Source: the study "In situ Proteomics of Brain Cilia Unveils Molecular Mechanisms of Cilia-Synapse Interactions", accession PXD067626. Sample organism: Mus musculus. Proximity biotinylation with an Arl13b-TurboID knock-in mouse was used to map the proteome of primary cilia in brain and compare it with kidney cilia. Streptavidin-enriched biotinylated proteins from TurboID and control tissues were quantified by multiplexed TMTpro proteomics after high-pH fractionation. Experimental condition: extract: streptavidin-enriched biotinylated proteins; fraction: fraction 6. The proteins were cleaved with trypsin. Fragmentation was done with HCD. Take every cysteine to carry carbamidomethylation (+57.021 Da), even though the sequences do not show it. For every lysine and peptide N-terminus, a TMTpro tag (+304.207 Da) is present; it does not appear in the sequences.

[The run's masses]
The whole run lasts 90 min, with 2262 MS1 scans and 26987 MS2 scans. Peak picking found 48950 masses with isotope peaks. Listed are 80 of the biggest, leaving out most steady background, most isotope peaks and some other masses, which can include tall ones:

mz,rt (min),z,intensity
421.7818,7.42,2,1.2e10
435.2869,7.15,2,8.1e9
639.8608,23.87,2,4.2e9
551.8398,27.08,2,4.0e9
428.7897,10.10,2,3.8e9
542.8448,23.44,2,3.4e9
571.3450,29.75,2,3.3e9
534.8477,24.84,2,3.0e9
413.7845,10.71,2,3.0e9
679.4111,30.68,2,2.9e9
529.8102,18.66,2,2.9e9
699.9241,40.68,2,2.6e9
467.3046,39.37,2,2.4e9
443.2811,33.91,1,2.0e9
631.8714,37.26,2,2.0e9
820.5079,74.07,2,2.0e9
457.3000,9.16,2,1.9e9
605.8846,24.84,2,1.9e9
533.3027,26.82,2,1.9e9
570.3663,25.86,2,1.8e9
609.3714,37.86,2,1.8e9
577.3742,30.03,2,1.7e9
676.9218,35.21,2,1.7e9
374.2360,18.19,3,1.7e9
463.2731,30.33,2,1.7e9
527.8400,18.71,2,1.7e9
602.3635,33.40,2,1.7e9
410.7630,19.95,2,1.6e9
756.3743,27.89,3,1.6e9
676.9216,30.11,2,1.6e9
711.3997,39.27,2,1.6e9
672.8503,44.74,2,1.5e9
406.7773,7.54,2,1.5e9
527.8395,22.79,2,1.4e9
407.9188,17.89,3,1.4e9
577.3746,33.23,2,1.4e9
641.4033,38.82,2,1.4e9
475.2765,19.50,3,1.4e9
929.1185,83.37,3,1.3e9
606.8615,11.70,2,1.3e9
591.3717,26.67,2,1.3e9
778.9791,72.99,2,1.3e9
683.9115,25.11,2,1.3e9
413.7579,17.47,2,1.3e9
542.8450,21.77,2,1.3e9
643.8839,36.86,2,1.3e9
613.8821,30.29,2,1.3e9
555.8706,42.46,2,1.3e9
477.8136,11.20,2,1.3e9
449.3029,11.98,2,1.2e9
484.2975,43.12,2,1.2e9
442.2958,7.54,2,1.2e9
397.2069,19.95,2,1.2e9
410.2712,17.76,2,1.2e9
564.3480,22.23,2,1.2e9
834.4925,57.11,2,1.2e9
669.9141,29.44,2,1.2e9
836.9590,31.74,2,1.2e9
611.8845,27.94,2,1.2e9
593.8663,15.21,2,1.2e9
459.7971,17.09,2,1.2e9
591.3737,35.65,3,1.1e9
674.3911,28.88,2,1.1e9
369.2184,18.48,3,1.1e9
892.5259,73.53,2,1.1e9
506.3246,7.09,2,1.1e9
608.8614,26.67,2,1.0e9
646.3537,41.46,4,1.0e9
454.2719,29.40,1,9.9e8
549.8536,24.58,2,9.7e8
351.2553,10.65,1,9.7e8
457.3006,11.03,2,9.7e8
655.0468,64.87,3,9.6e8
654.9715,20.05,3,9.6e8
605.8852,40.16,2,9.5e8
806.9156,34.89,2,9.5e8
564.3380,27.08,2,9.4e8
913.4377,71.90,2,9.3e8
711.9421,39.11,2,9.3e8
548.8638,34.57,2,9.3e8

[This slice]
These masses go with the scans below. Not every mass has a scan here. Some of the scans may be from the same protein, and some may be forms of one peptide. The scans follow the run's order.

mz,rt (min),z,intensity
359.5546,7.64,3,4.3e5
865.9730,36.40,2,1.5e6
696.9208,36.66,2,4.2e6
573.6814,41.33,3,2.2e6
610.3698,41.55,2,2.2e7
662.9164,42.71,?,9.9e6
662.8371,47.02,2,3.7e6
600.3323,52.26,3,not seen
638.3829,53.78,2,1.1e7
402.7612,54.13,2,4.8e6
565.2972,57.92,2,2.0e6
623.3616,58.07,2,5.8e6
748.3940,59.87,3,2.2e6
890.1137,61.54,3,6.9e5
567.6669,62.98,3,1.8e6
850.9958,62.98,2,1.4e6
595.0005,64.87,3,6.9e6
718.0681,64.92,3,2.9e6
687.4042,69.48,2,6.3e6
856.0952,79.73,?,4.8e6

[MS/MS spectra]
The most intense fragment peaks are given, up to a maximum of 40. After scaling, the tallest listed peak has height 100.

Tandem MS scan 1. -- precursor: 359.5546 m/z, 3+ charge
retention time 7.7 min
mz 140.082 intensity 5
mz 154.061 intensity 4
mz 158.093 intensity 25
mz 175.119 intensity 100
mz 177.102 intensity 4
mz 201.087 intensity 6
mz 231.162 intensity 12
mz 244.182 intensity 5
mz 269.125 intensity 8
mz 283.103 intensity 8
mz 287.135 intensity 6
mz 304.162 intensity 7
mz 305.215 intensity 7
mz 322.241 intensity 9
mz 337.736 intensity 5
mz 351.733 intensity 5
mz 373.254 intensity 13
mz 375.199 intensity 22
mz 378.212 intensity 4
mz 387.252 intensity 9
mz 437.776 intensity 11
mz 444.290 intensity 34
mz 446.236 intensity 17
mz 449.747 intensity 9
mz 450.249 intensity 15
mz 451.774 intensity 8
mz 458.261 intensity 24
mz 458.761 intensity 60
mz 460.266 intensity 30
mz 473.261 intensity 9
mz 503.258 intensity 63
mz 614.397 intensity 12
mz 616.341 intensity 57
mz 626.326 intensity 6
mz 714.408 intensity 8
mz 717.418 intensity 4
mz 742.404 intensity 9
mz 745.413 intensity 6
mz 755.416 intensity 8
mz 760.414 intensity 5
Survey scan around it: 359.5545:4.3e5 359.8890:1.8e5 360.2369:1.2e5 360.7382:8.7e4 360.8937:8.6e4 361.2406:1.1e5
Suggested sequence: RLGAAER, 95%
Source protein: Endophilin-B2 (Sh3glb2, Q8R3V5)
Fragment annotation:
158.093: y1-NH3
175.119: y1
201.087: AE internal
231.162: b1 2+
287.135: y2-NH3
304.162: y2
305.215: intact tag
351.733: b4 2+
375.199: y3
387.252: b5 2+
446.236: y4
451.774: b6 2+
503.258: y5
614.397: b3-NH3
616.341: y6

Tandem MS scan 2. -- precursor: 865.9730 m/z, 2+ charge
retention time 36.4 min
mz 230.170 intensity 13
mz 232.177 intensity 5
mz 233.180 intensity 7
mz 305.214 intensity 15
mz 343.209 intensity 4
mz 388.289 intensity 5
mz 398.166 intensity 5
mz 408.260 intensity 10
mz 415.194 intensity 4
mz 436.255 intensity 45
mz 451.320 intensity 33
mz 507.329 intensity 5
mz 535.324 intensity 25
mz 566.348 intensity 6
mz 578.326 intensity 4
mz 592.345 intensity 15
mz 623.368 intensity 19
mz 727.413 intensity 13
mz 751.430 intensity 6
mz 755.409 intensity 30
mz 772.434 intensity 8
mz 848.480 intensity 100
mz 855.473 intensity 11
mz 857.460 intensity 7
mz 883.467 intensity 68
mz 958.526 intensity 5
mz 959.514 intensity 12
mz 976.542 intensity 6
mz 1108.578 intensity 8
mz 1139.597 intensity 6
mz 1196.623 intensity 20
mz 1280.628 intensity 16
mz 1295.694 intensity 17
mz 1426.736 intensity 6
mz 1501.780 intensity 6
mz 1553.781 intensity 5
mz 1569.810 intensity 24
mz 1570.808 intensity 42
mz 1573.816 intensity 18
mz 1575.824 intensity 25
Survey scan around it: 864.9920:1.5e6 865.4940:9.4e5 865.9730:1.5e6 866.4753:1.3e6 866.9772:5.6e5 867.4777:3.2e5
Suggested sequence: MVGYQPQGDK, 99%
Source protein: Glutamate decarboxylase 1 (Gad1, P48318)
Fragment annotation:
305.214: intact tag
398.166: PQGD internal
408.260: a1
436.255: b1
451.320: y1
507.329: a2
535.324: b2
566.348: y2
592.345: b3
623.368: y3
727.413: a4
751.430: y4
755.409: b4
848.480: y5
855.473: a5
857.460: prec-NH3 2+
883.467: b5
958.526: y6-H2O
959.514: y6-NH3
976.542: y6
1108.578: b7
1139.597: y7
1196.623: y8
1280.628: b9
1295.694: y9

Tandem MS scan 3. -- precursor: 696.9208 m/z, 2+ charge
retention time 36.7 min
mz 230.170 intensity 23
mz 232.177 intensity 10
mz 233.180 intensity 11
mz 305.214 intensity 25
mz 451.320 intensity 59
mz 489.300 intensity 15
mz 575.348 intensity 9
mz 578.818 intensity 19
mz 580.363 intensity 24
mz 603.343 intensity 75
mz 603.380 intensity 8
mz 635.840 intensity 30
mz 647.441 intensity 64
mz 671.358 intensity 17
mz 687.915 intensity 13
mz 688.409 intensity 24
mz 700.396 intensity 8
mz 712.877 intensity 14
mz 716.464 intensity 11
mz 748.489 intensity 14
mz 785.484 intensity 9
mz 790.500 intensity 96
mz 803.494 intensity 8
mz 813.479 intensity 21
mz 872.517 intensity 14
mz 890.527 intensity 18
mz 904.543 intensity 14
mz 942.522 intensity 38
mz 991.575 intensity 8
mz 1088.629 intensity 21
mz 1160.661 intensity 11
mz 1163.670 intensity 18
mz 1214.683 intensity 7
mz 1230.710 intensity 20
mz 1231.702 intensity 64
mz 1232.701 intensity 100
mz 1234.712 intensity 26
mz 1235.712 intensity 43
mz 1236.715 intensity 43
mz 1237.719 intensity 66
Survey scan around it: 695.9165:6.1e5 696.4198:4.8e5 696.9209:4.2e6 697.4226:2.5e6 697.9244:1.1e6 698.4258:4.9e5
Suggested sequence: PSNPLEK, 99%
Source protein: Protein phosphatase 1A (Ppm1a, P49443)
Fragment annotation:
305.214: intact tag
451.320: y1
489.300: b2
575.348: a3
580.363: y2
603.343: b3
687.915: prec-H2O 2+
688.409: prec-NH3 2+
700.396: b4
785.484: a5
790.500: y4
813.479: b5
904.543: y5
942.522: b6
991.575: y6

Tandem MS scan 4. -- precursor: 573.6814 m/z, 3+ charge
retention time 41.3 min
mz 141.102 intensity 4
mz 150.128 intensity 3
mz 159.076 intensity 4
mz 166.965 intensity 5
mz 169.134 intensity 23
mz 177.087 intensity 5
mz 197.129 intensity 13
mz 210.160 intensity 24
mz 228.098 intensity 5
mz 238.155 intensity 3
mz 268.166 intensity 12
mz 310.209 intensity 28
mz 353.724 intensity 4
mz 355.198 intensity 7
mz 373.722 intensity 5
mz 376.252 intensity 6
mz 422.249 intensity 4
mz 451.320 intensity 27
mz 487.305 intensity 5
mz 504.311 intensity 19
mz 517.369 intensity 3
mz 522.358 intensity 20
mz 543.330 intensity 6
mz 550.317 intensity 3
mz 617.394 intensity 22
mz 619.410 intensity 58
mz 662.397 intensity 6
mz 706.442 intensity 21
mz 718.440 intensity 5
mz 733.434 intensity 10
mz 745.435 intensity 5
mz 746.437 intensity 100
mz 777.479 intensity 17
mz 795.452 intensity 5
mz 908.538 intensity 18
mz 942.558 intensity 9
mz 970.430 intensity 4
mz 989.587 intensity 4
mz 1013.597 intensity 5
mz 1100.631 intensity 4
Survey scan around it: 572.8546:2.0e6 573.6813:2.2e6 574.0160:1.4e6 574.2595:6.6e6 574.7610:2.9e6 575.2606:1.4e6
Suggested sequence: AQLEPVASPAK, 99%
Source protein: Plectin (Plec, Q9QXS1)
Fragment annotation:
159.076: AS internal
169.134: PV-CO internal
197.129: PV internal
268.166: PVA internal
310.209: y3 2+
353.724: y4 2+
355.198: PVAS internal
376.252: b1
451.320: y1
487.305: y7 2+
504.311: b2
522.358: y2
617.394: b3
619.410: y3
706.442: y4
718.440: a4
746.437: b4
777.479: y5
942.558: b6
1013.597: b7
1100.631: b8

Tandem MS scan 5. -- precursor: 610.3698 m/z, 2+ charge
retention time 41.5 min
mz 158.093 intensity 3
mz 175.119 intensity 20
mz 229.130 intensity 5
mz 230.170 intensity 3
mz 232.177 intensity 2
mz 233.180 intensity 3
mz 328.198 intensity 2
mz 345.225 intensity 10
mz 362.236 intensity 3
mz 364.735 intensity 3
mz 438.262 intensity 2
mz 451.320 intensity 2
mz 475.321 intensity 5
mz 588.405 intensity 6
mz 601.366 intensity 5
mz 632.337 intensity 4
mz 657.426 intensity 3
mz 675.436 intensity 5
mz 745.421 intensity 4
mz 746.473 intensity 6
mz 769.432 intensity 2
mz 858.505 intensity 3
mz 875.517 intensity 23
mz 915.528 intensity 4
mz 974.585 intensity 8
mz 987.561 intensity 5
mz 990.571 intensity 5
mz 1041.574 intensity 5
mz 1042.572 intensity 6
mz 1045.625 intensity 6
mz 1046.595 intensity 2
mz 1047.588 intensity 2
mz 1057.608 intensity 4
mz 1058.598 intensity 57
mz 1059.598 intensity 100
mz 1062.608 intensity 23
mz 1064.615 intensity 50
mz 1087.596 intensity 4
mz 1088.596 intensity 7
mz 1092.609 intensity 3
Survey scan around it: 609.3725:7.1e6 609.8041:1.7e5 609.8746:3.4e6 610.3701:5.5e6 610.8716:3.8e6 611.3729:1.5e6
Suggested sequence: GLLSAEVAR, 99%
Source protein: Plectin (Plec, Q9QXS1)
Fragment annotation:
158.093: y1-NH3
175.119: y1
229.130: y2-NH3
328.198: y3-NH3
345.225: y3
362.236: b1
475.321: b2
588.405: b3
601.366: prec-H2O 2+
632.337: y6
657.426: b4-H2O
675.436: b4
745.421: y7
746.473: b5
858.505: y8
875.517: b6
974.585: b7
1045.625: b8

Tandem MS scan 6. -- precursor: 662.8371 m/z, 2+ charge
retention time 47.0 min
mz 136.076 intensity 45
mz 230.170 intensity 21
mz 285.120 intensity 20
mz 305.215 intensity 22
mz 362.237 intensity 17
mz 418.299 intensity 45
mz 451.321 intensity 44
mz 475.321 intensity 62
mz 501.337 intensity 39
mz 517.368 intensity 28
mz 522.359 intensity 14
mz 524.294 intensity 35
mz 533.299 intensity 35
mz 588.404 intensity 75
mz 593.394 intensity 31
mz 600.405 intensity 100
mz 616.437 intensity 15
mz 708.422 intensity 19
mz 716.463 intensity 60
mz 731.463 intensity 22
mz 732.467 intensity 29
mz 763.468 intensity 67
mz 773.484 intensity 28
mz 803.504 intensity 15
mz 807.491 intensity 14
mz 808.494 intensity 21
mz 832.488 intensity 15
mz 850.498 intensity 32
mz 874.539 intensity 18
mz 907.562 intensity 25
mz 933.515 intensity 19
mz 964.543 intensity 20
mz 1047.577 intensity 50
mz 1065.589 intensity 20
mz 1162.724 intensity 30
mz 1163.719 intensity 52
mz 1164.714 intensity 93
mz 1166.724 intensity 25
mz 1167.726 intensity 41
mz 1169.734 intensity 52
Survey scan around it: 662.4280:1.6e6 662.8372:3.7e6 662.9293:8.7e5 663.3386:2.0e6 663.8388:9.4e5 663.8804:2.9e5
Suggested sequence: GILQGCNQM, 99%
Source protein: Glutamate decarboxylase 1 (Gad1, P48318)
Fragment annotation:
305.215: intact tag
362.237: b1
475.321: b2
588.404: b3
716.463: b4
773.484: b5
933.515: b6

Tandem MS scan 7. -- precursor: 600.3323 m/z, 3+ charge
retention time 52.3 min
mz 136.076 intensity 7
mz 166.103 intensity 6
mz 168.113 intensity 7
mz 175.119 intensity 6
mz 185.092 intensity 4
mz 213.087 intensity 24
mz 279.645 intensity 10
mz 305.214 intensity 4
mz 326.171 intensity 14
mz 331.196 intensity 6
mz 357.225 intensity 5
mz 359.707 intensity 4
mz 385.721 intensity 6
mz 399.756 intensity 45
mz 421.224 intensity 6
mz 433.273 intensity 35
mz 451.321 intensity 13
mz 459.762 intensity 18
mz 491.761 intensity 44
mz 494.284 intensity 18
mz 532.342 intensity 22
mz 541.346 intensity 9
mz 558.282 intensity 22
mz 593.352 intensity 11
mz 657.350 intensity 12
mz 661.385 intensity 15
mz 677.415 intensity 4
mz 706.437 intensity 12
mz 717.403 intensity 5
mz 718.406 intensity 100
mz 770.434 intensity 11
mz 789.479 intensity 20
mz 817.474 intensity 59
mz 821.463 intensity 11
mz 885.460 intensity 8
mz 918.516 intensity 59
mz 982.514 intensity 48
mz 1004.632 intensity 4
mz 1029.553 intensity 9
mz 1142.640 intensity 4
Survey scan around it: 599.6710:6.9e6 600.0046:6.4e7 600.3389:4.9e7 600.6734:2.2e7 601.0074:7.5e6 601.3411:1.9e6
Suggested sequence: QVEGVPDLVHVM(ox)R, 99%
Source protein: Protein phosphatase 1A (Ppm1a, P49443)
Fragment annotation:
175.119: y1
185.092: PD-CO internal
213.087: PD internal
279.645: y4 2+
305.214: intact tag
326.171: PDL internal
357.225: y3-CH4SO
385.721: y6 2+
421.224: y3
433.273: b1
459.762: y8-CH4SO 2+
491.761: y8 2+
494.284: y4-CH4SO
532.342: b2
558.282: y4
593.352: y5-CH4SO
657.350: y5
661.385: b3
706.437: y6-CH4SO
718.406: b4
770.434: y6
789.479: a5
817.474: b5
821.463: y7-CH4SO
885.460: y7
918.516: y8-CH4SO
982.514: y8
1029.553: b7
1142.640: b8

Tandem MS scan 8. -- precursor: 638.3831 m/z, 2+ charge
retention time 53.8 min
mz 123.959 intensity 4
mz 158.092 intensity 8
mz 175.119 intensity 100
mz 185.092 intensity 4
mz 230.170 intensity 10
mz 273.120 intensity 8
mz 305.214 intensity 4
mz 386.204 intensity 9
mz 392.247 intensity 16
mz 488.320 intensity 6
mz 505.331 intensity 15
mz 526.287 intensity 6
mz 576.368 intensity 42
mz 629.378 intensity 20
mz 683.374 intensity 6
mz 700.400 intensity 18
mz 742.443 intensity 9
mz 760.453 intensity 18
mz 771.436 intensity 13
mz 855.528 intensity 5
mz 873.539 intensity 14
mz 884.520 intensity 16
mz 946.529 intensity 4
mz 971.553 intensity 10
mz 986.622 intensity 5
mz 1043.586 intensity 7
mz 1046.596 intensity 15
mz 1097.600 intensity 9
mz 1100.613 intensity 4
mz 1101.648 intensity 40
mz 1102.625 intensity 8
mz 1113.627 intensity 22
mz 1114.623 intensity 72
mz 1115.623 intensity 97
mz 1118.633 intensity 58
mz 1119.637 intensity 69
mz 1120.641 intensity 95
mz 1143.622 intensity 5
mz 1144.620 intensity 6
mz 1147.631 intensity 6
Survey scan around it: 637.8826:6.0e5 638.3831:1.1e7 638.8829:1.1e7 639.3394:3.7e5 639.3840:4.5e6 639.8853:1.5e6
Suggested sequence: SLAPSILDR, 99%
Source protein: Protein kish-A (Tmem167a, Q9CR64)
Fragment annotation:
158.092: y1-NH3
175.119: y1
185.092: PS internal
273.120: y2-NH3
305.214: intact tag
386.204: y3-NH3
392.247: b1
505.331: b2
526.287: PSILD internal
576.368: b3
629.378: prec-H2O 2+
683.374: y6-NH3
700.400: y6
742.443: b5-H2O
760.453: b5
771.436: y7
855.528: b6-H2O
873.539: b6
884.520: y8
986.622: b7
1101.648: b8

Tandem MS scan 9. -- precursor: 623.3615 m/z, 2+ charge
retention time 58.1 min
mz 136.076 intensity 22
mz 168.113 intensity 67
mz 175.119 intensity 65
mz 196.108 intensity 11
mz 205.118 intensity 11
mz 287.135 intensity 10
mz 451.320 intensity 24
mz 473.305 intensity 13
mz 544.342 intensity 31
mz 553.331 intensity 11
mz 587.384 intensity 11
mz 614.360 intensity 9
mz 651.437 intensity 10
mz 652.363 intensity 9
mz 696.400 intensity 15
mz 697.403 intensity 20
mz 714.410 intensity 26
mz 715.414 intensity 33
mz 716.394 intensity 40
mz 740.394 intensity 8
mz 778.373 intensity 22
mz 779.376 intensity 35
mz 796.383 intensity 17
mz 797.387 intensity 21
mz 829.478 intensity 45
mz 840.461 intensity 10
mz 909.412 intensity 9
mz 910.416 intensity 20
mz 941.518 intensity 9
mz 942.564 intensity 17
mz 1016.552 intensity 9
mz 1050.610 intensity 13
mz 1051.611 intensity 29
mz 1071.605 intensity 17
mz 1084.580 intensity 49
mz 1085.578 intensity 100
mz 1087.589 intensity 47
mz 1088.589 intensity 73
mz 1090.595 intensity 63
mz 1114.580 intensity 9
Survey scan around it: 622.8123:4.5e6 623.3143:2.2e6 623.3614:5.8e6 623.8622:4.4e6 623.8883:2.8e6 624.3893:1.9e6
Suggested sequence: TFYIIER, 99%
Source protein: Trafficking protein particle complex subunit 5 (Trappc5, Q9CQA1)
Fragment annotation:
136.076: immonium Y
175.119: y1
287.135: y2-NH3
553.331: b2
614.360: prec-H2O 2+
716.394: b3
829.478: b4
840.461: y6
942.564: b5
1071.605: b6

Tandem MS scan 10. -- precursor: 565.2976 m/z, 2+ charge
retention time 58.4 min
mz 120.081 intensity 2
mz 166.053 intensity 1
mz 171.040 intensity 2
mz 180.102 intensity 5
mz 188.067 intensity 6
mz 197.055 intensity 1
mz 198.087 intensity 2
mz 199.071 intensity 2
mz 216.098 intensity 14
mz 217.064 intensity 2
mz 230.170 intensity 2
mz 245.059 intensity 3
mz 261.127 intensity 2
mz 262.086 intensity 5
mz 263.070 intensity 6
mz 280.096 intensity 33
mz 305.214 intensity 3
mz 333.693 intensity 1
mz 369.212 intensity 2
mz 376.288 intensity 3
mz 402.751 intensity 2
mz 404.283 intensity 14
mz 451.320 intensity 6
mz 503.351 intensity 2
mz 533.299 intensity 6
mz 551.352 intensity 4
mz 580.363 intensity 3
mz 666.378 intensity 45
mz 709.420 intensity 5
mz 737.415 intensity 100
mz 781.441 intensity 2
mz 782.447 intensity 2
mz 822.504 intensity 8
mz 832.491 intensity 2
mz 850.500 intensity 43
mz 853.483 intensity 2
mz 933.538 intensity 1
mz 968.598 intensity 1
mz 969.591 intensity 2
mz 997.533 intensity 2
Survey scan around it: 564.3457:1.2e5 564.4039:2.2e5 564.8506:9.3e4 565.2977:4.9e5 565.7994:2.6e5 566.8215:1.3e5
Suggested sequence: VFDAIM(ox)N, 99%
Source protein: Elongation factor 2 (Eef2, P58252)
Fragment annotation:
120.081: immonium F
216.098: y2-CH4SO
261.127: IM(ox) internal
262.086: y2-H2O
263.070: y2-NH3
280.096: y2
305.214: intact tag
376.288: a1
404.283: b1
533.299: prec-CH4SO 2+
551.352: b2
666.378: b3
709.420: a4
737.415: b4
822.504: a5
832.491: b5-H2O
850.500: b5
933.538: b6-CH4SO
997.533: b6

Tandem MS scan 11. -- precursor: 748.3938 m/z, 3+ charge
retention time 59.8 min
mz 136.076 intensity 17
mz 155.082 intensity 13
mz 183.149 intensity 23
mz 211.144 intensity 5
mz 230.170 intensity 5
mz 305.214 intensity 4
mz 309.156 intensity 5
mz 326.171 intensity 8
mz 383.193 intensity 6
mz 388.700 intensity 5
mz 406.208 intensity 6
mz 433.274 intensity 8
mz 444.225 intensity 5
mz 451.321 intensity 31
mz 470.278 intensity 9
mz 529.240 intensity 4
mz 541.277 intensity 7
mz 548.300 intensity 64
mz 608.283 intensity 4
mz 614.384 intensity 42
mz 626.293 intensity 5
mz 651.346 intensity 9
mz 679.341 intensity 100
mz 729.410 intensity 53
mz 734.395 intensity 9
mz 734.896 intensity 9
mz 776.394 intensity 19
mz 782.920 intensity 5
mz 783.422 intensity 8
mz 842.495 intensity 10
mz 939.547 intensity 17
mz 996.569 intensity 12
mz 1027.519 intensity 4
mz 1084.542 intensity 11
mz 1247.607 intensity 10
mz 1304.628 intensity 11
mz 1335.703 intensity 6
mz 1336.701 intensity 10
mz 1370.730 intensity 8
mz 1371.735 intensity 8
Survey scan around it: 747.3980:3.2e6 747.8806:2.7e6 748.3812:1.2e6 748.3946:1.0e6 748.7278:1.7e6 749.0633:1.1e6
Suggested sequence: QDMPPPGGYGPIDYK, 99%
Source protein: NADH dehydrogenase [ubiquinone] 1 alpha subcomplex subunit 13 (Ndufa13, Q9ERS2)
Fragment annotation:
136.076: immonium Y
155.082: PG internal
183.149: PI-CO internal
211.144: PI internal
305.214: intact tag
309.156: PPGG internal
326.171: PID internal
383.193: GPID internal
406.208: PPPGG internal
433.274: b1
451.321: y1
470.278: y5 2+
529.240: PPGGYG internal
548.300: b2
614.384: y2
651.346: a3
679.341: b3
729.410: y3
734.395: y11 2+
734.896: y11 2+ 13C
776.394: b4
782.920: y12 2+
783.422: y12 2+ 13C
842.495: y4
939.547: y5
996.569: y6
1027.519: b7
1084.542: b8
1247.607: b9
1304.628: b10
1370.730: y10
1371.735: y10 13C

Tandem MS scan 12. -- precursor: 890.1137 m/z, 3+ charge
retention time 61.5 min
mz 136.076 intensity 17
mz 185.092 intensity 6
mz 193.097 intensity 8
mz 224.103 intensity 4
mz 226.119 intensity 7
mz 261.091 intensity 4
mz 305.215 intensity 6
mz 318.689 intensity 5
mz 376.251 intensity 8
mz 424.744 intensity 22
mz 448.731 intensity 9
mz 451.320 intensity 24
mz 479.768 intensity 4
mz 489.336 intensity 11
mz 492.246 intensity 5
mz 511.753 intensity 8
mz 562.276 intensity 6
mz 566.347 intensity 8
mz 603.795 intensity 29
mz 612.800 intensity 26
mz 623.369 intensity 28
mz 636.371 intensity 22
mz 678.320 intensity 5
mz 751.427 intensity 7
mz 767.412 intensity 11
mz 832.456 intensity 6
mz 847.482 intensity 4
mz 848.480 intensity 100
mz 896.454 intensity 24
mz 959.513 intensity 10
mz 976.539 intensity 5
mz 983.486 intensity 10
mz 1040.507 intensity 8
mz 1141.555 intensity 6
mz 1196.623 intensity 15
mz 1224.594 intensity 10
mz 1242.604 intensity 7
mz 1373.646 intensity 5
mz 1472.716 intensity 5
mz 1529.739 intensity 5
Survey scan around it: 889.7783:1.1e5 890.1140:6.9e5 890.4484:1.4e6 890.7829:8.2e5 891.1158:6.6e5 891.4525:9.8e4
Compared with scan 2, this peptide measures about 937.39 Da heavier. Shared peaks include that scan's y1, y2, y3, y4, y5, y6 and y8. Shifted by that mass: that scan's b1 to 1373.646 (b10 here), b2 to 1472.716 (b11 here), b3 to 1529.739 (b12 here).
Suggested sequence: ALM(ox)MESGTTMVGYQPQGDK, 99%
Source protein: Glutamate decarboxylase 1 (Gad1, P48318)
Fragment annotation:
136.076: immonium Y
226.119: QP internal
261.091: ME internal
305.215: intact tag
376.251: b1
424.744: y5 2+
451.320: y1
479.768: y6-H2O 2+
489.336: b2
566.347: y2
623.369: y3
636.371: b3
751.427: y4
767.412: b4
832.456: b5-CH4SO
848.480: y5
896.454: b5
959.513: y6-NH3
976.539: y6
983.486: b6
1040.507: b7
1141.555: b8
1196.623: y8
1224.594: b9-H2O
1242.604: b9
1373.646: b10
1472.716: b11
1529.739: b12

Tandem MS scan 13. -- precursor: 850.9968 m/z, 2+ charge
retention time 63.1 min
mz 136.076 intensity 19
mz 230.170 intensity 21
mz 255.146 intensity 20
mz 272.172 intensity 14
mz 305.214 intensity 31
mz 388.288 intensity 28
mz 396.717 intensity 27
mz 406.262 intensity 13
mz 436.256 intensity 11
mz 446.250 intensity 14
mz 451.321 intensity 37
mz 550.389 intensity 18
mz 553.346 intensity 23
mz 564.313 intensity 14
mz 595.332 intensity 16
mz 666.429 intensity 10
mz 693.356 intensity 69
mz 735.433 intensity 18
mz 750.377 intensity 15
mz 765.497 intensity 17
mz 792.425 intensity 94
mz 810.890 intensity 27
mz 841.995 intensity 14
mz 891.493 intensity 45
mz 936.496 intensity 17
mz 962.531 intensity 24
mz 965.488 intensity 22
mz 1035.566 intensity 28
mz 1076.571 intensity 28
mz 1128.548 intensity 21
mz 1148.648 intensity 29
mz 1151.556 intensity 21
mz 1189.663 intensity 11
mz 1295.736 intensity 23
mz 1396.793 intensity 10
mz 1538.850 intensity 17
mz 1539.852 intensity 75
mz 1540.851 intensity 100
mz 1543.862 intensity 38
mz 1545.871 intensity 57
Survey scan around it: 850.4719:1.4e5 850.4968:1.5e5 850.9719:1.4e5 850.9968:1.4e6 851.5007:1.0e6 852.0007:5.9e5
Suggested sequence: TGGSTVEVIPALPR, 90%
Source protein: Trafficking protein particle complex subunit 9 (Trappc9, Q3U0M1)
Fragment annotation:
255.146: y2-NH3
272.172: y2
305.214: intact tag
406.262: b1
553.346: y5
666.429: y6
765.497: y7
841.995: prec-H2O 2+
936.496: b7
1035.566: b8
1148.648: b9
1295.736: y13

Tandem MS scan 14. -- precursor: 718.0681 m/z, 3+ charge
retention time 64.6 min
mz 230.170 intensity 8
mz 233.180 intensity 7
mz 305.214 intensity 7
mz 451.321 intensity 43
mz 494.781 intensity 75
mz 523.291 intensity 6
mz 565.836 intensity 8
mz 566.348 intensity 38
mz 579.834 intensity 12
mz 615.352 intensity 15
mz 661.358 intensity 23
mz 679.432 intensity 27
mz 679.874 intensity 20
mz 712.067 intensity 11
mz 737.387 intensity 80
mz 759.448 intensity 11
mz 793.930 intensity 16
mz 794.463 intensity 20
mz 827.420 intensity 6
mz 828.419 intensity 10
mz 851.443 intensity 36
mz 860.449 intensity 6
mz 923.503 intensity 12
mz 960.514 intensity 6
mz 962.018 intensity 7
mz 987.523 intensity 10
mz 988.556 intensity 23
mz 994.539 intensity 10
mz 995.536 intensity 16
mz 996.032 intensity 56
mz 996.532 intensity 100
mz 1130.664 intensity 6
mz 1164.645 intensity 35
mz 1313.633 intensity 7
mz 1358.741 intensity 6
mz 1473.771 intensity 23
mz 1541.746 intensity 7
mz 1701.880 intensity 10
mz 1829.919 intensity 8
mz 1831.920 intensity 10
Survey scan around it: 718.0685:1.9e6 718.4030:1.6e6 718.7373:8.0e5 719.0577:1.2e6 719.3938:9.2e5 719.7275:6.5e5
Suggested sequence: ARPFPDGLAEDIDK, 99%
Source protein: Elongation factor 2 (Eef2, P58252)
Fragment annotation:
305.214: intact tag
451.321: y1
494.781: b6 2+
523.291: b7 2+
566.348: y2
579.834: b8 2+
615.352: b9 2+
679.432: y3
679.874: b10 2+
712.067: prec-H2O 3+
737.387: b11 2+
759.448: b4-NH3
793.930: b12 2+
794.463: y4
851.443: b13 2+
923.503: y5
988.556: b6
994.539: y6
1164.645: y8
1358.741: b10
1473.771: b11
1701.880: b13

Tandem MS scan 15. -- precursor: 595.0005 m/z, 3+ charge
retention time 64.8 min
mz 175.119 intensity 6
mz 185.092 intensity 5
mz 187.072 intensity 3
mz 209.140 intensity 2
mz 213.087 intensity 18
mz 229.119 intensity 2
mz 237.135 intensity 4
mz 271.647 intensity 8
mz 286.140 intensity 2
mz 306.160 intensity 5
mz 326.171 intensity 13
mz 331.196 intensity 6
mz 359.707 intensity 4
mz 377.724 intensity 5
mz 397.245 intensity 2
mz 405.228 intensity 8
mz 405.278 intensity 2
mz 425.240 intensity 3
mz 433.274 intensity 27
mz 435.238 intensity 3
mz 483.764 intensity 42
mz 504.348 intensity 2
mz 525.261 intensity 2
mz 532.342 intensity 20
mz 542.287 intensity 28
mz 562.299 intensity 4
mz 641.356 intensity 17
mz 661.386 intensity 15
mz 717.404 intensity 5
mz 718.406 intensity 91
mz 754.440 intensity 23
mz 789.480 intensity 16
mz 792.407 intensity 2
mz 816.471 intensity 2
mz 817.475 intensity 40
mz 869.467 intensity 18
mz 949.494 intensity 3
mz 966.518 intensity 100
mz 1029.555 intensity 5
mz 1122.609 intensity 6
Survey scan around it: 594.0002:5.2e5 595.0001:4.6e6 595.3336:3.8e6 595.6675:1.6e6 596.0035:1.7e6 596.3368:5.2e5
Against scan 7, the neutral mass is about 16.00 Da lighter. Recurring here: scan 7's b1, b2, b3, b4, b5, b7 and y1. Shifted by that mass, divided by the ion's charge: that scan's y3 to 405.228, y4 to 542.287, y4 2+ to 271.647, y5 to 641.356, y6 to 754.440.
Suggested sequence: QVEGVPDLVHVMR, 99%
Source protein: Protein phosphatase 1A (Ppm1a, P49443)
Fragment annotation:
175.119: y1
185.092: PD-CO internal
187.072: EG internal
209.140: VH-CO internal
213.087: PD internal
229.119: VE internal
237.135: VH internal
271.647: y4 2+
286.140: VEG internal
306.160: y2
326.171: PDL internal
377.724: y6 2+
405.228: y3
405.278: a1
425.240: VPDL internal
433.274: b1
435.238: y7 2+
483.764: y8 2+
504.348: a2
525.261: y4-NH3
532.342: b2
542.287: y4
562.299: PDLVH internal
641.356: y5
661.386: b3
718.406: b4
754.440: y6
789.480: a5
817.475: b5
869.467: y7
949.494: y8-NH3
966.518: y8
1029.555: b7
1122.609: y10

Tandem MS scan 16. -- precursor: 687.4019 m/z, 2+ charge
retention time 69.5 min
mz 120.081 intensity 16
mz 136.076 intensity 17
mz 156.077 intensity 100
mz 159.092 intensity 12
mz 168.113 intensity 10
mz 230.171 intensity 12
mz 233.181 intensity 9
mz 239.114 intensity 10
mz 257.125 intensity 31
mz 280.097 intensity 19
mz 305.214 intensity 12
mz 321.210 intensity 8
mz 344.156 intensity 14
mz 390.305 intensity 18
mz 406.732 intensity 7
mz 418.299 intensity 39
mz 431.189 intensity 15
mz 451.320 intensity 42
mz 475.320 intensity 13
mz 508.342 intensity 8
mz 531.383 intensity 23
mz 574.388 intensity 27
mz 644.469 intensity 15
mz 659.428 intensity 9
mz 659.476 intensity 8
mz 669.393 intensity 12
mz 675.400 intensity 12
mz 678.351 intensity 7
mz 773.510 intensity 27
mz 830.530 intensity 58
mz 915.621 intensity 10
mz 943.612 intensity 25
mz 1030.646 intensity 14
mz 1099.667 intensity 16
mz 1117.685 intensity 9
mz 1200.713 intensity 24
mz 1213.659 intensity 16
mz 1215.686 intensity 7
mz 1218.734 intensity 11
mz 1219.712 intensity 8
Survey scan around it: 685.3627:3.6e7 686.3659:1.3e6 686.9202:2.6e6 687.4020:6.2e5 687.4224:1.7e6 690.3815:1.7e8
Suggested sequence: LLLEGISSTH, 99%
Source protein: Endophilin-B2 (Sh3glb2, Q8R3V5) (or a close relative)
Fragment annotation:
156.077: y1
239.114: y2-H2O
257.125: y2
305.214: intact tag
344.156: y3
390.305: a1
418.299: b1
431.189: y4
531.383: b2
644.469: b3
773.510: b4
830.530: b5
915.621: a6
943.612: b6
1030.646: b7
1099.667: b8-H2O
1117.685: b8
1200.713: b9-H2O
1218.734: b9

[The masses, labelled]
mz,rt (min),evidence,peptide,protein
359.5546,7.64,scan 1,RLGAAER,Sh3glb2
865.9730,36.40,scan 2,MVGYQPQGDK,Gad1
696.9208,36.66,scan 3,PSNPLEK,Ppm1a
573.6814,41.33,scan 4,AQLEPVASPAK,Plec
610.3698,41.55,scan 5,GLLSAEVAR,Plec
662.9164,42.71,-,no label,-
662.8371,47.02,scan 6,GILQGCNQM,Gad1
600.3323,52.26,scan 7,QVEGVPDLVHVM(ox)R,Ppm1a
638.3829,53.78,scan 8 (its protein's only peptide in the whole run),SLAPSILDR,Tmem167a (rests on one peptide)
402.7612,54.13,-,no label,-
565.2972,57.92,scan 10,VFDAIM(ox)N,Eef2
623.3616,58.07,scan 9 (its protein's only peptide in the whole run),TFYIIER,Trappc5 (rests on one peptide)
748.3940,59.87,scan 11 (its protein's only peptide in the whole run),QDMPPPGGYGPIDYK,Ndufa13 (rests on one peptide)
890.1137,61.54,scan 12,ALM(ox)MESGTTMVGYQPQGDK,Gad1
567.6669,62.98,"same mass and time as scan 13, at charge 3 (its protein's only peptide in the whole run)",TGGSTVEVIPALPR,Trappc9 (rests on one peptide)
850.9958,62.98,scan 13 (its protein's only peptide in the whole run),TGGSTVEVIPALPR,Trappc9 (rests on one peptide)
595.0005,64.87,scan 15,QVEGVPDLVHVMR,Ppm1a
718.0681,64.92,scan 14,ARPFPDGLAEDIDK,Eef2
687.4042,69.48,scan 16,LLLEGISSTH,Sh3glb2 (or a close relative)
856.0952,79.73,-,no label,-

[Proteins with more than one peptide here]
- Scans 1 and 16: 2 peptides of Endophilin-B2 (Sh3glb2, Q8R3V5). These scans cover residues 124-130 and 237-246 of its 400 residues. 1 of the peptides could also come from a close relative.
- Scans 2, 6 and 12: 3 peptides of Glutamate decarboxylase 1 (Gad1, P48318). These scans cover residues 421-429 and 543-561 of its 593 residues.
- Scans 3, 7 and 15: 2 peptides of Protein phosphatase 1A (Ppm1a, P49443). These scans cover residues 166-172 and 323-335 of its 382 residues.
- Scans 4 and 5: 2 peptides of Plectin (Plec, Q9QXS1). These scans cover residues 1436-1446 and 3857-3865 of its 4691 residues.
- Scans 10 and 14: 2 peptides of Elongation factor 2 (Eef2, P58252). These scans cover residues 300-306 and 606-619 of its 858 residues.